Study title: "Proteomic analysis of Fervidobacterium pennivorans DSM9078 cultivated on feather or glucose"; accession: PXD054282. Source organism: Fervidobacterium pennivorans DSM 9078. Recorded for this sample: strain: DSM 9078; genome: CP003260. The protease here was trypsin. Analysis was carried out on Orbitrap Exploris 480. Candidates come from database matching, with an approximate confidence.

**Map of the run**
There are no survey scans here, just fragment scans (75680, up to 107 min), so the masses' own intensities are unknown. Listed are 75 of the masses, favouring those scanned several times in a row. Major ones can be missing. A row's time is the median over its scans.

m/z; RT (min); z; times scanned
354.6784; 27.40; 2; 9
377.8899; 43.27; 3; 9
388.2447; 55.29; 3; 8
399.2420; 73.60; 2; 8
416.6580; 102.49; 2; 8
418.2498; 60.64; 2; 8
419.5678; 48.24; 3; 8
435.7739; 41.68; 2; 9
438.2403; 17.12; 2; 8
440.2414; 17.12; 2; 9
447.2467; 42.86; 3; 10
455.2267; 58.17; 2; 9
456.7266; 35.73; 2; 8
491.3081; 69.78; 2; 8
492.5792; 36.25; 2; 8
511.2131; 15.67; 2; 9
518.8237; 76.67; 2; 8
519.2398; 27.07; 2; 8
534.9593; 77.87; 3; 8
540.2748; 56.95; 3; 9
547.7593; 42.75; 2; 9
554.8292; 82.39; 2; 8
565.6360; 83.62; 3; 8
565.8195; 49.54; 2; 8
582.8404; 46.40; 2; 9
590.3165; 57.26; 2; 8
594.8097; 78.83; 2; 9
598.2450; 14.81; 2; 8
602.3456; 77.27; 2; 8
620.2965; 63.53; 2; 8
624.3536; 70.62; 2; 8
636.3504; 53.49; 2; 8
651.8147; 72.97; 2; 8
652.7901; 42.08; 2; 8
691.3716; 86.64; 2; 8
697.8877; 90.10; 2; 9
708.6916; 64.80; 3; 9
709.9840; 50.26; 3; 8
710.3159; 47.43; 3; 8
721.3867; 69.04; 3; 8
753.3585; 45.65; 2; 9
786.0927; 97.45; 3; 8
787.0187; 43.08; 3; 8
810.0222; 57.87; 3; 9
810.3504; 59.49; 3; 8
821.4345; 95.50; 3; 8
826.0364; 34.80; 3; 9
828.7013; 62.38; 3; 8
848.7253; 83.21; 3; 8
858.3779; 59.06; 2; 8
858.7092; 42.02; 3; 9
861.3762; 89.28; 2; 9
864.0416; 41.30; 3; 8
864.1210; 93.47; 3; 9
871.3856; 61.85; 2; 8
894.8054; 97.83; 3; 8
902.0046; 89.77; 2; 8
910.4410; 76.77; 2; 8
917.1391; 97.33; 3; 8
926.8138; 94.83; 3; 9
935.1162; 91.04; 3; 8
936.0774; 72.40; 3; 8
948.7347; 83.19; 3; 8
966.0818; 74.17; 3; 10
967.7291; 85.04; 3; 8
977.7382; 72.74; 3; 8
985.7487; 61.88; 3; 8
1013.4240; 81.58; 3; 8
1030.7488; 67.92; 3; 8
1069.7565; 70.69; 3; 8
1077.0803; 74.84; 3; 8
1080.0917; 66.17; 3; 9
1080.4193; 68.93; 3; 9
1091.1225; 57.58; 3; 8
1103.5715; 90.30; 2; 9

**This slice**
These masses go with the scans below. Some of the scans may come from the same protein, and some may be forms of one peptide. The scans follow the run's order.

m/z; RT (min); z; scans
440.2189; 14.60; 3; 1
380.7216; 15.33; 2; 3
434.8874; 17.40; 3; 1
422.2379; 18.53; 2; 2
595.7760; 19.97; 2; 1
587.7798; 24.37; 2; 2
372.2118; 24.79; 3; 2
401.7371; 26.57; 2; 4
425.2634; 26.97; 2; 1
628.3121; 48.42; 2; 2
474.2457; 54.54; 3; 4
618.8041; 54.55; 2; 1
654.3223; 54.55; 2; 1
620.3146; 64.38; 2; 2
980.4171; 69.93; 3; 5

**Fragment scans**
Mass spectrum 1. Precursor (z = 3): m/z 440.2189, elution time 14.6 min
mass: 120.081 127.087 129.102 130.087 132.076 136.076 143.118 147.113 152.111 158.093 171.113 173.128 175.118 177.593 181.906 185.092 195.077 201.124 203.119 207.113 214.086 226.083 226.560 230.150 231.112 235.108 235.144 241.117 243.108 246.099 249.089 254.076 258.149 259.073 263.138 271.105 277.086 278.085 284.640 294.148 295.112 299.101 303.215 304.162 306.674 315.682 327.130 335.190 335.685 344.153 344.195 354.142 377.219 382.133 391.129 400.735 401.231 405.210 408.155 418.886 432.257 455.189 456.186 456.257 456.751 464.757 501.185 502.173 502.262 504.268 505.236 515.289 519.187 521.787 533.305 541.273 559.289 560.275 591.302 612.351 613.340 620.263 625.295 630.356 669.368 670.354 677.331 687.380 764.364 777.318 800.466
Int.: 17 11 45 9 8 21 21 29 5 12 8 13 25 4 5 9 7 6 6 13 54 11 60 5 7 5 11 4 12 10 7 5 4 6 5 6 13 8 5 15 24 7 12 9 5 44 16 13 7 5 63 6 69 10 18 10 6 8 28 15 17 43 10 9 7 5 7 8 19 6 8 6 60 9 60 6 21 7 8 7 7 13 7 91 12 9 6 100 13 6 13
Annotated peaks: 147.113 is y1 +K, 303.215 is y2 +R, 152.111 is y2 2+, 432.257 is y3 +E, 533.305 is y4 +T, 630.356 is y5 +P, 315.682 is y5 2+, 687.380 is y6 +G, 344.195 is y6 2+, 800.466 is y7 +L, 400.735 is y7 2+, 521.787 is y9 2+ +NQ, 277.086 is b2 +M(ox)E, 391.129 is b3 +N, 519.187 is b4 +Q, 129.102 is y1-H2O, 130.087 is y1-NH3, 515.289 is y4-H2O, 258.149 is y4-H2O 2+, 612.351 is y5-H2O, 306.674 is y5-H2O 2+, 669.368 is y6-H2O, 670.354 is y6-NH3, 335.190 is y6-H2O 2+, 259.073 is b2-H2O, 327.130 is b3-CH4SO, 455.189 is b4-CH4SO, 625.295 is b6-CH4SO, 249.089 is a2, 418.886 is precursor-CH4SO 3+, 143.118 is internal LG-CO, 171.113 is internal LG, 243.108 is internal NQ
Best match: M(ox)ENQLGPTERK - secure
From: Manganese transport regulator (Ferpe_0372, H9UAG9)

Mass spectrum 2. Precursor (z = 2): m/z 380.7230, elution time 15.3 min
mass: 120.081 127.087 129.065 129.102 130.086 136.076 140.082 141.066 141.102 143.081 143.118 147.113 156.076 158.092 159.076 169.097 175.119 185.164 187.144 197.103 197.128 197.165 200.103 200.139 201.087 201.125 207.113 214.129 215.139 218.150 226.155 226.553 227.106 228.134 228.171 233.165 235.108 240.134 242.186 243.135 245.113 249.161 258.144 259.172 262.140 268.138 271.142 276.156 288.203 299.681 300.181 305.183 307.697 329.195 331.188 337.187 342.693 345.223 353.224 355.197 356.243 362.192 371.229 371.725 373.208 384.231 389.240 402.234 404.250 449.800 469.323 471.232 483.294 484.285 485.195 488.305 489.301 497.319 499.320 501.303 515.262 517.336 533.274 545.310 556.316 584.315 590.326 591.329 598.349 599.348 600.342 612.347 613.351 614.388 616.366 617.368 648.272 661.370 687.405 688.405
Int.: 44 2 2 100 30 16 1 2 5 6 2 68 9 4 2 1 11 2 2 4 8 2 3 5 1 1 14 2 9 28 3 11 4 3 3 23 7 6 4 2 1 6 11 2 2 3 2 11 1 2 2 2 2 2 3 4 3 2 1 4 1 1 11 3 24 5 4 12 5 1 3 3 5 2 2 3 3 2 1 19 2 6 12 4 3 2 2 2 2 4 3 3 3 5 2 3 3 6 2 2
Annotated peaks: 147.113 is y1 +K, 218.150 is y2 +A, 305.183 is y3 +S, 402.234 is y4 +P, 533.274 is y5 +M, 661.370 is y6 +K, 331.188 is y6 2+, 228.171 is b2 +VK, 129.102 is y1-H2O, 130.086 is y1-NH3, 200.139 is y2-H2O, 201.125 is y2-NH3, 515.262 is y5-H2O
Best match: VKMPSAK - probable
From: Manganese transport regulator (Ferpe_0372, H9UAG9)
Apparently also in the isolation window: AAQVIEK (2+), giving 143.081 is b2, 271.142 is b3, 276.156 is y2, 389.240 is y3, 483.294 is b5, 488.305 is y4, 616.366 is y5, 687.405 is y6

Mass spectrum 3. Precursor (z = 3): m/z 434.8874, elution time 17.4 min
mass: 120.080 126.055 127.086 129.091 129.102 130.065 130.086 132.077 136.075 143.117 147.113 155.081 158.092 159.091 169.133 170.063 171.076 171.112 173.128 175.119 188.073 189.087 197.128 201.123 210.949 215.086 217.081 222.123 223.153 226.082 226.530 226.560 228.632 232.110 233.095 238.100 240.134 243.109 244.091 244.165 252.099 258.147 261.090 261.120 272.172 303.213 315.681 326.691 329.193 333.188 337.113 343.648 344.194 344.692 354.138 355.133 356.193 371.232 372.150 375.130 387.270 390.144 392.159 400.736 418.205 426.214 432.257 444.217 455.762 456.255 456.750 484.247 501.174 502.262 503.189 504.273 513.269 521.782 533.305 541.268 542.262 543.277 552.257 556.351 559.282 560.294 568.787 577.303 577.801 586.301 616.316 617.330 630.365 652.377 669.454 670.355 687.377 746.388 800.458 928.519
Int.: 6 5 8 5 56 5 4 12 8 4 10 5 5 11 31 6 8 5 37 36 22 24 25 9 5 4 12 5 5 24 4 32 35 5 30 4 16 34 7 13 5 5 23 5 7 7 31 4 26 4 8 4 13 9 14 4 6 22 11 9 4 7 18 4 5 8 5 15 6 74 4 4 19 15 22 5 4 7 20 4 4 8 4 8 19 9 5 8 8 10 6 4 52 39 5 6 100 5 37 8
Against scan 1, this peptide measures about 15.99 Da lighter. Shared peaks include that scan's y4, y5, y5 2+, y6, y6 2+, y7, y7 2+ and y9 2+. Shifted by that mass: that scan's b2 to 261.090, b3 to 375.130, b4 to 503.189.
Annotated peaks: 147.113 is y1 +K, 303.213 is y2 +R, 432.257 is y3 +E, 533.305 is y4 +T, 630.365 is y5 +P, 315.681 is y5 2+, 687.377 is y6 +G, 344.194 is y6 2+, 800.458 is y7 +L, 400.736 is y7 2+, 928.519 is y8 +Q, 521.782 is y9 2+ +N, 586.301 is y10 2+ +E, 261.090 is b2 +ME, 375.130 is b3 +N, 503.189 is b4 +Q, 129.102 is y1-H2O, 130.086 is y1-NH3, 258.147 is y4-H2O 2+, 670.355 is y6-NH3, 455.762 is y8-H2O 2+, 456.255 is y8-NH3 2+, 513.269 is y9-NH3 2+, 577.303 is y10-H2O 2+, 577.801 is y10-NH3 2+, 233.095 is a2, 354.138 is internal ENQ-H2O, 356.193 is internal NQL, 372.150 is internal ENQ, 484.247 is internal PTER
Best match: MENQLGPTERK - secure
From: Manganese transport regulator (Ferpe_0372, H9UAG9)

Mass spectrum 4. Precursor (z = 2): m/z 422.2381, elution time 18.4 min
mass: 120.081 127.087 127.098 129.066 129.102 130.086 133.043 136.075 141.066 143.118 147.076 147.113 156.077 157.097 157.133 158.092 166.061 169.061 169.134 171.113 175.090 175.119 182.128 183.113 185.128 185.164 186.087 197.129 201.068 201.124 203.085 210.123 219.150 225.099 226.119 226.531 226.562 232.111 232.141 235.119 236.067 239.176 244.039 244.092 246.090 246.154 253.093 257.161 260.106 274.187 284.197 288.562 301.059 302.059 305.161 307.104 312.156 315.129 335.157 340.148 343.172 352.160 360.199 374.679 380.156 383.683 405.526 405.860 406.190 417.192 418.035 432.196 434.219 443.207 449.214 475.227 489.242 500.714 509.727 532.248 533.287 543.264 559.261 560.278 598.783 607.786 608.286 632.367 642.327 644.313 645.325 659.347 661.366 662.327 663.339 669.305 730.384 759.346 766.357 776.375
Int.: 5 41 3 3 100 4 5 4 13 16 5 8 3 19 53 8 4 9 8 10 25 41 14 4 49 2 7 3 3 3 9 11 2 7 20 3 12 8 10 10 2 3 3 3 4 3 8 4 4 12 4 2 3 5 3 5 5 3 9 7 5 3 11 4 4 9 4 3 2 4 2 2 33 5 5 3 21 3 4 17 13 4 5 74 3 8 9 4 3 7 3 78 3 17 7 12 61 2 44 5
Annotated peaks: 175.119 is y1 +R, 246.154 is y2 +A, 360.199 is y3 +N, 489.242 is y4 +E, 560.278 is y5 +A, 659.347 is y6 +V, 730.384 is y7 +A, 185.128 is b2 +IA, 284.197 is b3 +V, 158.092 is y1-NH3, 343.172 is y3-NH3, 157.133 is a2, 315.129 is internal AEN
Best match: IAVAENAR - secure
From: Manganese transport regulator (Ferpe_0372, H9UAG9)

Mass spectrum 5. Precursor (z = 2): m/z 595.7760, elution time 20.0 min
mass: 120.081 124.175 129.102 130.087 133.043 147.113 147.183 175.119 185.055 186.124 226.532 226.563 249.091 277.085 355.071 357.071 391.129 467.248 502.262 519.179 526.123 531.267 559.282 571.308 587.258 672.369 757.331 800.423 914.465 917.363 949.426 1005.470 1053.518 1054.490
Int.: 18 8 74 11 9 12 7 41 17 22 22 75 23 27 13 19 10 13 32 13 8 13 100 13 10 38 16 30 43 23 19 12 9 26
Relative to scan 1, the neutral mass is about 128.10 Da lighter. Shared peaks include that scan's b2, b3 and b4. Moved by the same mass: scan 1's y2 to 175.119 (y1 here), y5 to 502.262 (y4 here), y6 to 559.282 (y5 here), y7 to 672.369 (y6 here).
Annotated peaks: 175.119 is y1 +R, 502.262 is y4 +PTE, 559.282 is y5 +G, 672.369 is y6 +L, 800.423 is y7 +Q, 914.465 is y8 +N, 277.085 is b2 +M(ox)E, 391.129 is b3 +N, 519.179 is b4 +Q, 249.091 is a2, 587.258 is precursor-NH3 2+
Best match: M(ox)ENQLGPTER - secure
From: Manganese transport regulator (Ferpe_0372, H9UAG9)

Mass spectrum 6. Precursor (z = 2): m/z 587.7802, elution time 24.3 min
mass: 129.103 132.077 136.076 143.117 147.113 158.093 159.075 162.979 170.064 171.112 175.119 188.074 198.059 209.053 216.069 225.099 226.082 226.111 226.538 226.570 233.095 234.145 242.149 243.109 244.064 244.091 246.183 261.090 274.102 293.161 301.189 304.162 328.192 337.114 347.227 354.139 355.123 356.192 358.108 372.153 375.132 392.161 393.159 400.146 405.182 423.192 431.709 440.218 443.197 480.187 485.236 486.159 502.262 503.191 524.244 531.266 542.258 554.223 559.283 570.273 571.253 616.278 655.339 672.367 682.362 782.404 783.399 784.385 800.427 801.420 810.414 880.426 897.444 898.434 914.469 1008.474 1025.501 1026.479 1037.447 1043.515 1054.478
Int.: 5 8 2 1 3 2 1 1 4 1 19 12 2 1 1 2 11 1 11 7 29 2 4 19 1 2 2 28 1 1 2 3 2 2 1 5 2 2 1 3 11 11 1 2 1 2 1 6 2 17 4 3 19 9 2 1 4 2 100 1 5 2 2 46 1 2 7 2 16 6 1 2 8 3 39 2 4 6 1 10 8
Relative to scan 5, this peptide measures about 15.99 Da lighter. The peaks in common include that scan's y1, y4, y5, y6, y7 and y8. Shifted by that mass: that scan's b2 to 261.090, b3 to 375.132, b4 to 503.191.
Annotated peaks: 175.119 is y1 +R, 304.162 is y2 +E, 502.262 is y4 +PT, 559.283 is y5 +G, 672.367 is y6 +L, 800.427 is y7 +Q, 914.469 is y8 +N, 1043.515 is y9 +E, 261.090 is b2 +ME, 375.132 is b3 +N, 503.191 is b4 +Q, 616.278 is b5 +L, 158.093 is y1-NH3, 485.236 is y4-NH3, 542.258 is y5-NH3, 655.339 is y6-NH3, 783.399 is y7-NH3, 897.444 is y8-NH3, 1025.501 is y9-H2O, 1026.479 is y9-NH3, 358.108 is b3-NH3, 233.095 is a2, 143.117 is internal LG-CO, 171.112 is internal LG, 226.082 is internal EN-H2O, 242.149 is internal QL, 243.109 is internal NQ, 244.091 is internal EN, 354.139 is internal ENQ-H2O, 356.192 is internal NQL, 372.153 is internal ENQ
Best match: MENQLGPTER - secure
From: Manganese transport regulator (Ferpe_0372, H9UAG9)

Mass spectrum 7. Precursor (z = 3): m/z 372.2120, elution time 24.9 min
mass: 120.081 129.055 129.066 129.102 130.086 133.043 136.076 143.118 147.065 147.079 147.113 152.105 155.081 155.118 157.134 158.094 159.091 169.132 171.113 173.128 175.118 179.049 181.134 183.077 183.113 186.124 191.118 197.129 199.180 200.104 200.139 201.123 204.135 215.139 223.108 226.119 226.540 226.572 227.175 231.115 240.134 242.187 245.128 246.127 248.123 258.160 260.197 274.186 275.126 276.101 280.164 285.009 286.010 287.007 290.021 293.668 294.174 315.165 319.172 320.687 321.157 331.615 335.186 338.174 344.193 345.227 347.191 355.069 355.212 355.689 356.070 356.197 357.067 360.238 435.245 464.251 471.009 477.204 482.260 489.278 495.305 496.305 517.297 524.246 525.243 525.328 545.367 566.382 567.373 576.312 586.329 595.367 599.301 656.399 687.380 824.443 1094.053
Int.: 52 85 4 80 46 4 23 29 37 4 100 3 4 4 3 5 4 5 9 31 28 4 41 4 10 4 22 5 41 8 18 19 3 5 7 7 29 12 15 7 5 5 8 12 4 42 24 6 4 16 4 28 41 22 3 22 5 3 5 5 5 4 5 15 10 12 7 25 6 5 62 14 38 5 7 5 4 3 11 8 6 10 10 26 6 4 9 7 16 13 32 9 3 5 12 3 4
Annotated peaks: 175.118 is y1 +R, 360.238 is y3 +GK, 489.278 is y4 +E, 586.329 is y5 +P, 293.668 is y5 2+, 687.380 is y6 +T, 344.193 is y6 2+, 315.165 is b4, 158.094 is y1-NH3, 335.186 is y6-H2O 2+, 435.245 is y8-H2O 2+, 200.139 is a3
Best match: GGISLTPEGKR - probable
From: Manganese transport regulator (Ferpe_0372, H9UAG9)

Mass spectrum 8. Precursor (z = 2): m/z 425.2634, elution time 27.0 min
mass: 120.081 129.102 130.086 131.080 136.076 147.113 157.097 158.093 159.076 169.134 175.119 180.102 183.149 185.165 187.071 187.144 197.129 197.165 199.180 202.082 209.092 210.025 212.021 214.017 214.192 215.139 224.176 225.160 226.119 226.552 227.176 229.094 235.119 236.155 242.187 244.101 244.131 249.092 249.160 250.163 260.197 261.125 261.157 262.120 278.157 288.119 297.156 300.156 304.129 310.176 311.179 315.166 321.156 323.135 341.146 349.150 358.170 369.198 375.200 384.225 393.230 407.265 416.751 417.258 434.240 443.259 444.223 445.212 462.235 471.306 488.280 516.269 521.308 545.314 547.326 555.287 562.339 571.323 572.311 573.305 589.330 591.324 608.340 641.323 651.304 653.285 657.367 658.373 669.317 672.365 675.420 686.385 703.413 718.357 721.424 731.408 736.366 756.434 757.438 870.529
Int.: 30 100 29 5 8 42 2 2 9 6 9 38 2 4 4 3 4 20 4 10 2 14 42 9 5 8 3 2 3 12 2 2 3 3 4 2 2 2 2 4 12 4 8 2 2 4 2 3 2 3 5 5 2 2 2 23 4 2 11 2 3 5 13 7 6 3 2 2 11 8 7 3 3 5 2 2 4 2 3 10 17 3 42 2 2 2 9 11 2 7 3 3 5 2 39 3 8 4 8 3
Annotated peaks: 147.113 is y1 +K, 260.197 is y2 +L, 407.265 is y3 +F, 521.308 is y4 +N, 261.157 is y4 2+, 608.340 is y5 +S, 721.424 is y6 +I, 242.187 is b2 +KI, 443.259 is b4 +SN, 703.413 is b6 +FL, 129.102 is y1-H2O, 130.086 is y1-NH3, 224.176 is b2-H2O, 225.160 is b2-NH3, 573.305 is b5-NH3, 686.385 is b6-NH3, 214.192 is a2, 675.420 is a6, 416.751 is precursor-NH3 2+, 297.156 is internal ISN-H2O, 315.166 is internal ISN, 349.150 is internal SNF, 375.200 is internal NFL, 462.235 is internal ISNF, 120.081 is F immonium
Best match: KISNFLK - secure
From: Manganese transport regulator (Ferpe_0372, H9UAG9)
Apparently also in the isolation window: TGEIIVGEPAKR (3+), giving 159.076 is b2, 175.119 is y1, 288.119 is b3, 471.306 is y4, 657.367 is y6, 756.434 is y7

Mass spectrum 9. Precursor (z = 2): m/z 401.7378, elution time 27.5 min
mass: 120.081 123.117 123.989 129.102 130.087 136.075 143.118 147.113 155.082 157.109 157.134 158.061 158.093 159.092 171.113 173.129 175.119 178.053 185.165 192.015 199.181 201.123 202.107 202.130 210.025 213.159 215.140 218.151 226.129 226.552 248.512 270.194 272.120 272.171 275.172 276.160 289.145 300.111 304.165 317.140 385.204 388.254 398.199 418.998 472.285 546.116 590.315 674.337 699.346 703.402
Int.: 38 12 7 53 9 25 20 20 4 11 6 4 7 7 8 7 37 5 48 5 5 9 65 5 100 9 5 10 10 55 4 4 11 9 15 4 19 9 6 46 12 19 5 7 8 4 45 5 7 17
Annotated peaks: 147.113 is y1 +K, 218.151 is y2 +A, 275.172 is y3 +G, 388.254 is y4 +L, 590.315 is y6 +SD, 703.402 is y7 +L, 213.159 is b2 +VL, 129.102 is y1-H2O, 130.087 is y1-NH3, 201.123 is y2-NH3, 185.165 is a2
Best match: VLSDLGAK - secure
From: NAD(FAD)-dependent dehydrogenase (Ferpe_0639, H9UB75)

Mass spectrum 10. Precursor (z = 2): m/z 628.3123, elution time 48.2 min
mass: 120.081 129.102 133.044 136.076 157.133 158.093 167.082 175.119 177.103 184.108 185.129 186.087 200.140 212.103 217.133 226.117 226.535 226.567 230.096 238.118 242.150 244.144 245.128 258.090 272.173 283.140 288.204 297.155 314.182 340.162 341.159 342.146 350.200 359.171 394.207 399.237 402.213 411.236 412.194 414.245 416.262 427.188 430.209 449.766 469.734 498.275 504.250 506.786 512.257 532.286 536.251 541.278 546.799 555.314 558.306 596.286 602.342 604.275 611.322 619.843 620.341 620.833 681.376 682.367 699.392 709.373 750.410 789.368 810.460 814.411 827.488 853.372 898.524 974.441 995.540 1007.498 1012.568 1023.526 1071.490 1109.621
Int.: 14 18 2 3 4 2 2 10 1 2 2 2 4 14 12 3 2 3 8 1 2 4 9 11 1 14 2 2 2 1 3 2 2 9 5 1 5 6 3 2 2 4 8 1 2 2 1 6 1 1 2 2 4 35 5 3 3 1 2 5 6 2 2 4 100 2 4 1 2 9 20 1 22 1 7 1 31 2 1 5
Annotated peaks: 604.275 is y5, 814.411 is y7 +PL, 974.441 is y8 +C(cam), 1071.490 is y9 +P, 536.251 is y9 2+, 185.129 is b2 +LA, 750.410 is y7-CH4SO, 1007.498 is y9-CH4SO, 504.250 is y9-CH4SO 2+, 157.133 is a2, 133.044 is C(cam) immonium
Best match: LAPC(cam)PLTM(ox)HIS - uncertain
From: Manganese transport regulator (Ferpe_0372, H9UAG9), if the peptide is right

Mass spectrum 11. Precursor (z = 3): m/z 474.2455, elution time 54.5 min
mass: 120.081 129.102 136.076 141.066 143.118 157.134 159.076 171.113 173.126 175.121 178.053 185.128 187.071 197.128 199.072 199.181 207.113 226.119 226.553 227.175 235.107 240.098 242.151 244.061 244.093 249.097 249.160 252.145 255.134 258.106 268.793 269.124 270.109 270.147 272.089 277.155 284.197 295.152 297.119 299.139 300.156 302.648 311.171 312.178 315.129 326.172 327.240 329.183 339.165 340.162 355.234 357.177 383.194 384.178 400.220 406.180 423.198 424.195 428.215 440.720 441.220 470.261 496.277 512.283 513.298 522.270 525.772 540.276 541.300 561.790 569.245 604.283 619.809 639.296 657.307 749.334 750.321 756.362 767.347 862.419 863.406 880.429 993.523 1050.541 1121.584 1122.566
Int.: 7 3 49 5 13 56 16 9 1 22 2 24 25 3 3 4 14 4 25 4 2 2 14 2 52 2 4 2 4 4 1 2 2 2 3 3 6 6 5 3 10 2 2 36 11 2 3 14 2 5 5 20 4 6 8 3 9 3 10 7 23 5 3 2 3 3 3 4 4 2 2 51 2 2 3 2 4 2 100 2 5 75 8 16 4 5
Annotated peaks: 175.121 is y1 +R, 312.178 is y2 +H, 441.220 is y3 +E, 604.283 is y4 +Y, 302.648 is y4 2+, 767.347 is y5 +Y, 384.178 is y5 2+, 880.429 is y6 +L, 440.720 is y6 2+, 993.523 is y7 +L, 1050.541 is y8 +G, 525.772 is y8 2+, 1121.584 is y9 +A, 185.128 is b2 +LA, 300.156 is b3 +D, 428.215 is b5 +AG, 541.300 is b6 +L, 295.152 is y2-NH3, 424.195 is y3-NH3, 749.334 is y5-H2O, 750.321 is y5-NH3, 862.419 is y6-H2O, 863.406 is y6-NH3, 157.134 is a2, 400.220 is a5, 143.118 is internal GL-CO, 159.076 is internal AD-CO, 171.113 is internal GL, 187.071 is internal AD, 199.181 is internal LL-CO, 227.175 is internal LL, 242.151 is internal AGL, 244.093 is internal DAG, 249.160 is internal LY-CO, 277.155 is internal LY, 284.197 is internal GLL, 315.129 is internal ADAG, 355.234 is internal AGLL, 357.177 is internal DAGL, 136.076 is Y immonium
Best match: LADAGLLYYEHR - secure
From: Manganese transport regulator (Ferpe_0372, H9UAG9)

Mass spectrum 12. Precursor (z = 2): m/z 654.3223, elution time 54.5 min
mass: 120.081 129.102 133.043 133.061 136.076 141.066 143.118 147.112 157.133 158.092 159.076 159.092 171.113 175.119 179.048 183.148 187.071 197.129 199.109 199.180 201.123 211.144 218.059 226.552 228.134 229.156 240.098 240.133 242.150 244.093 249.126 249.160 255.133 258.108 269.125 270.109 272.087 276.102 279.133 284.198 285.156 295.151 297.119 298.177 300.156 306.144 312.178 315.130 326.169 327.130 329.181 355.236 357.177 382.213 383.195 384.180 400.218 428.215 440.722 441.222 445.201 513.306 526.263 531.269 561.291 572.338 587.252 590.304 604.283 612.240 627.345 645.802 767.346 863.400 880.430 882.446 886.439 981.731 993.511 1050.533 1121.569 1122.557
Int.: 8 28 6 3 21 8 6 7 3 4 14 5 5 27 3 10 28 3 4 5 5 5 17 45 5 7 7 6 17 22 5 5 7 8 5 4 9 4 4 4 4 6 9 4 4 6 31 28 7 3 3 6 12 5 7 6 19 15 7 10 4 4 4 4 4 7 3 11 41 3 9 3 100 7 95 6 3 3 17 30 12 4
Compared with scan 11, this peptide measures about 113.08 Da lighter. The peaks in common include scan 11's y4, y5, y5 2+, y6, y6 2+, y7, y8 and y9. Moved by the same mass: that scan's b3 to 187.071 (b2 here), b5 to 315.130 (b4 here), b6 to 428.215 (b5 here).
Annotated peaks: 175.119 is y1 +R, 312.178 is y2 +H, 441.222 is y3 +E, 604.283 is y4 +Y, 767.346 is y5 +Y, 384.180 is y5 2+, 880.430 is y6 +L, 440.722 is y6 2+, 993.511 is y7 +L, 1050.533 is y8 +G, 1121.569 is y9 +A, 561.291 is y9 2+, 187.071 is b2 +AD, 258.108 is b3 +A, 315.130 is b4 +G, 428.215 is b5 +L, 158.092 is y1-NH3, 295.151 is y2-NH3, 587.252 is y4-NH3, 863.400 is y6-NH3, 240.098 is b3-H2O, 297.119 is b4-H2O, 159.076 is a2, 400.218 is a5, 143.118 is internal GL-CO, 171.113 is internal GL, 242.150 is internal AGL, 244.093 is internal DAG, 284.198 is internal GLL, 355.236 is internal AGLL, 357.177 is internal DAGL, 136.076 is Y immonium
Best match: ADAGLLYYEHR - secure
From: Manganese transport regulator (Ferpe_0372, H9UAG9)

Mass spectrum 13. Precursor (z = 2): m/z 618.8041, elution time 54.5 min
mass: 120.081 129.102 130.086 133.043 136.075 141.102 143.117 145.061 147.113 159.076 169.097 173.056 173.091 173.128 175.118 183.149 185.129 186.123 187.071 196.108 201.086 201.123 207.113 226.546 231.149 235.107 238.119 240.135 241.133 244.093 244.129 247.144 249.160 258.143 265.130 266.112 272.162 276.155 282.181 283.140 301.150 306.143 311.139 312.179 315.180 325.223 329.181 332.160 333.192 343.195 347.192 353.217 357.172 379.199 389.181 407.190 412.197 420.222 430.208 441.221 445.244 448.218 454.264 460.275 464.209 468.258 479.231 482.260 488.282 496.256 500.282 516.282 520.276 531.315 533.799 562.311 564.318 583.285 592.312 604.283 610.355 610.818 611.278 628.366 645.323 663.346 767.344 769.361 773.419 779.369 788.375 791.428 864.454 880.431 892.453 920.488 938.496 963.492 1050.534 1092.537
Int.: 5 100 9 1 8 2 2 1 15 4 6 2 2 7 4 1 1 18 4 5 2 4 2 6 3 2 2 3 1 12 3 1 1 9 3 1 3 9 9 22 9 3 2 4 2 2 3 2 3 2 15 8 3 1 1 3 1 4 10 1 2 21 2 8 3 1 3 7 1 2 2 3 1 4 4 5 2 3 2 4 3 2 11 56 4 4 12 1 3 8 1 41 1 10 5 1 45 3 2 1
Relative to scan 12, this peptide measures about 71.04 Da lighter. The peaks in common include that scan's y1, y2, y3, y4, y5, y6 and y8. Shifted by that mass: that scan's b3 to 187.071 (b2 here), b4 to 244.093 (b3 here), b5 to 357.172 (b4 here).
Annotated peaks: 175.118 is y1 +R, 312.179 is y2 +H, 441.221 is y3 +E, 604.283 is y4 +Y, 767.344 is y5 +Y, 880.431 is y6 +L, 1050.534 is y8 +GL, 187.071 is b2 +DA, 244.093 is b3 +G, 357.172 is b4 +L, 159.076 is a2, 329.181 is a4, 136.075 is Y immonium
Best match: DAGLLYYEHR - probable
From: Manganese transport regulator (Ferpe_0372, H9UAG9)

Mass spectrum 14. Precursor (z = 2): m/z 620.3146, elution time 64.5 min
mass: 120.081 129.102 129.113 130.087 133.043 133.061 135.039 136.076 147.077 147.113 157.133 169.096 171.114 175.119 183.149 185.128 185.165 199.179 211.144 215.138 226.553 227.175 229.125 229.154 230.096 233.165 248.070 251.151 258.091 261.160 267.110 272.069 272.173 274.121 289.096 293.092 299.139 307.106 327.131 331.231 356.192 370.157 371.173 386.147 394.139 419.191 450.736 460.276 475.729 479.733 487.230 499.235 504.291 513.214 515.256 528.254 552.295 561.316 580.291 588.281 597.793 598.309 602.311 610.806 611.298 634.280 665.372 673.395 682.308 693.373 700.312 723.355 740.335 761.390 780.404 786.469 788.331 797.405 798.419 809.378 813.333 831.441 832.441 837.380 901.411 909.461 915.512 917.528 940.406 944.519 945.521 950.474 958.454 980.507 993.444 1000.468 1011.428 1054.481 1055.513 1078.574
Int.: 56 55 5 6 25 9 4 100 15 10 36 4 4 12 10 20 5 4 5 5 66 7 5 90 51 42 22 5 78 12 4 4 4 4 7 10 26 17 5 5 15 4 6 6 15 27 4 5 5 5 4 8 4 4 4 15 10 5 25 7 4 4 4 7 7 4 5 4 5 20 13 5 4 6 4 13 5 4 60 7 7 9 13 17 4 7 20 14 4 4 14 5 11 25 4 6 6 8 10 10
Annotated peaks: 356.192 is y3 +HIS, 487.230 is y4 +M, 588.281 is y5 +T, 798.419 is y7 +PL, 958.454 is y8 +C(cam), 479.733 is y8 2+, 1055.513 is y9 +P, 528.254 is y9 2+, 185.128 is b2 +LA, 780.404 is y7-H2O, 157.133 is a2, 133.043 is C(cam) immonium
Best match: LAPC(cam)PLTMHIS - favoured
From: Manganese transport regulator (Ferpe_0372, H9UAG9), if the peptide is right

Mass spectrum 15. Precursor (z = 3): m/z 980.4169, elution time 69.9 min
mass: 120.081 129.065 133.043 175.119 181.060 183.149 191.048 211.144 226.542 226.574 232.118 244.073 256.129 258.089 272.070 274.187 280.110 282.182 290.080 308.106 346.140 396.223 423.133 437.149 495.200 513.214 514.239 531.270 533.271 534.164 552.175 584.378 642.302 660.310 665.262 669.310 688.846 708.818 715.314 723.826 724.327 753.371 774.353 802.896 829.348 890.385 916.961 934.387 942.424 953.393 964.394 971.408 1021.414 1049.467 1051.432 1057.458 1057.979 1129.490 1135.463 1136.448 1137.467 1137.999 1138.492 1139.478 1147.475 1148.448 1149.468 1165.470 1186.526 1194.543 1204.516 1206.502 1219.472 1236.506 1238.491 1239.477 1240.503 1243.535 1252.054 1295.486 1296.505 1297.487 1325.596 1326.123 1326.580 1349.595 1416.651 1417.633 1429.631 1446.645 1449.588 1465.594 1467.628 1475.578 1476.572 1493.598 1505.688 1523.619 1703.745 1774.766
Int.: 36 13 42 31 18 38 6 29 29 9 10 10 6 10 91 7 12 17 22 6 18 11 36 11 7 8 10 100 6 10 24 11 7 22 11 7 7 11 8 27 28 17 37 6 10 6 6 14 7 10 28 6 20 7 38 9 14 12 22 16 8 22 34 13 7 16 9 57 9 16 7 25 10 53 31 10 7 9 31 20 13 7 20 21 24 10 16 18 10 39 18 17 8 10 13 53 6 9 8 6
Annotated peaks: none made
Best match: no reliable match

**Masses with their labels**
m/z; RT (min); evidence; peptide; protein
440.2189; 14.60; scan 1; M(ox)ENQLGPTERK; Manganese transport regulator (H9UAG9)
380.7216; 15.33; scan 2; VKMPSAK; Manganese transport regulator (H9UAG9)
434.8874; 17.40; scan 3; MENQLGPTERK; Manganese transport regulator (H9UAG9)
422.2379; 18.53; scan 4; IAVAENAR; Manganese transport regulator (H9UAG9)
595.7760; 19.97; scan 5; M(ox)ENQLGPTER; Manganese transport regulator (H9UAG9)
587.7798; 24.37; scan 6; MENQLGPTER; Manganese transport regulator (H9UAG9)
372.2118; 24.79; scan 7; GGISLTPEGKR; Manganese transport regulator (H9UAG9)
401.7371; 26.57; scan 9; VLSDLGAK; NAD(FAD)-dependent dehydrogenase (H9UB75)
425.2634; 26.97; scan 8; KISNFLK; Manganese transport regulator (H9UAG9)
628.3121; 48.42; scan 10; LAPC(cam)PLTM(ox)HIS (uncertain); Manganese transport regulator (H9UAG9), if the peptide is right
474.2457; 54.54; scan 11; LADAGLLYYEHR; Manganese transport regulator (H9UAG9)
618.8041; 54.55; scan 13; DAGLLYYEHR; Manganese transport regulator (H9UAG9)
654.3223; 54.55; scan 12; ADAGLLYYEHR; Manganese transport regulator (H9UAG9)
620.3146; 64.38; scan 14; LAPC(cam)PLTMHIS (uncertain); Manganese transport regulator (H9UAG9), if the peptide is right
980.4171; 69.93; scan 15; unknown; -

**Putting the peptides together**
- Scans 1, 2, 3, 4, 5, 6, 7, 8, 11, 12 and 13: 9 peptides of Manganese transport regulator (Ferpe_0372, H9UAG9). These scans cover residues 1-11, 30-43 and 49-79 of its 172 residues. Scans 10 and 14 may belong here too.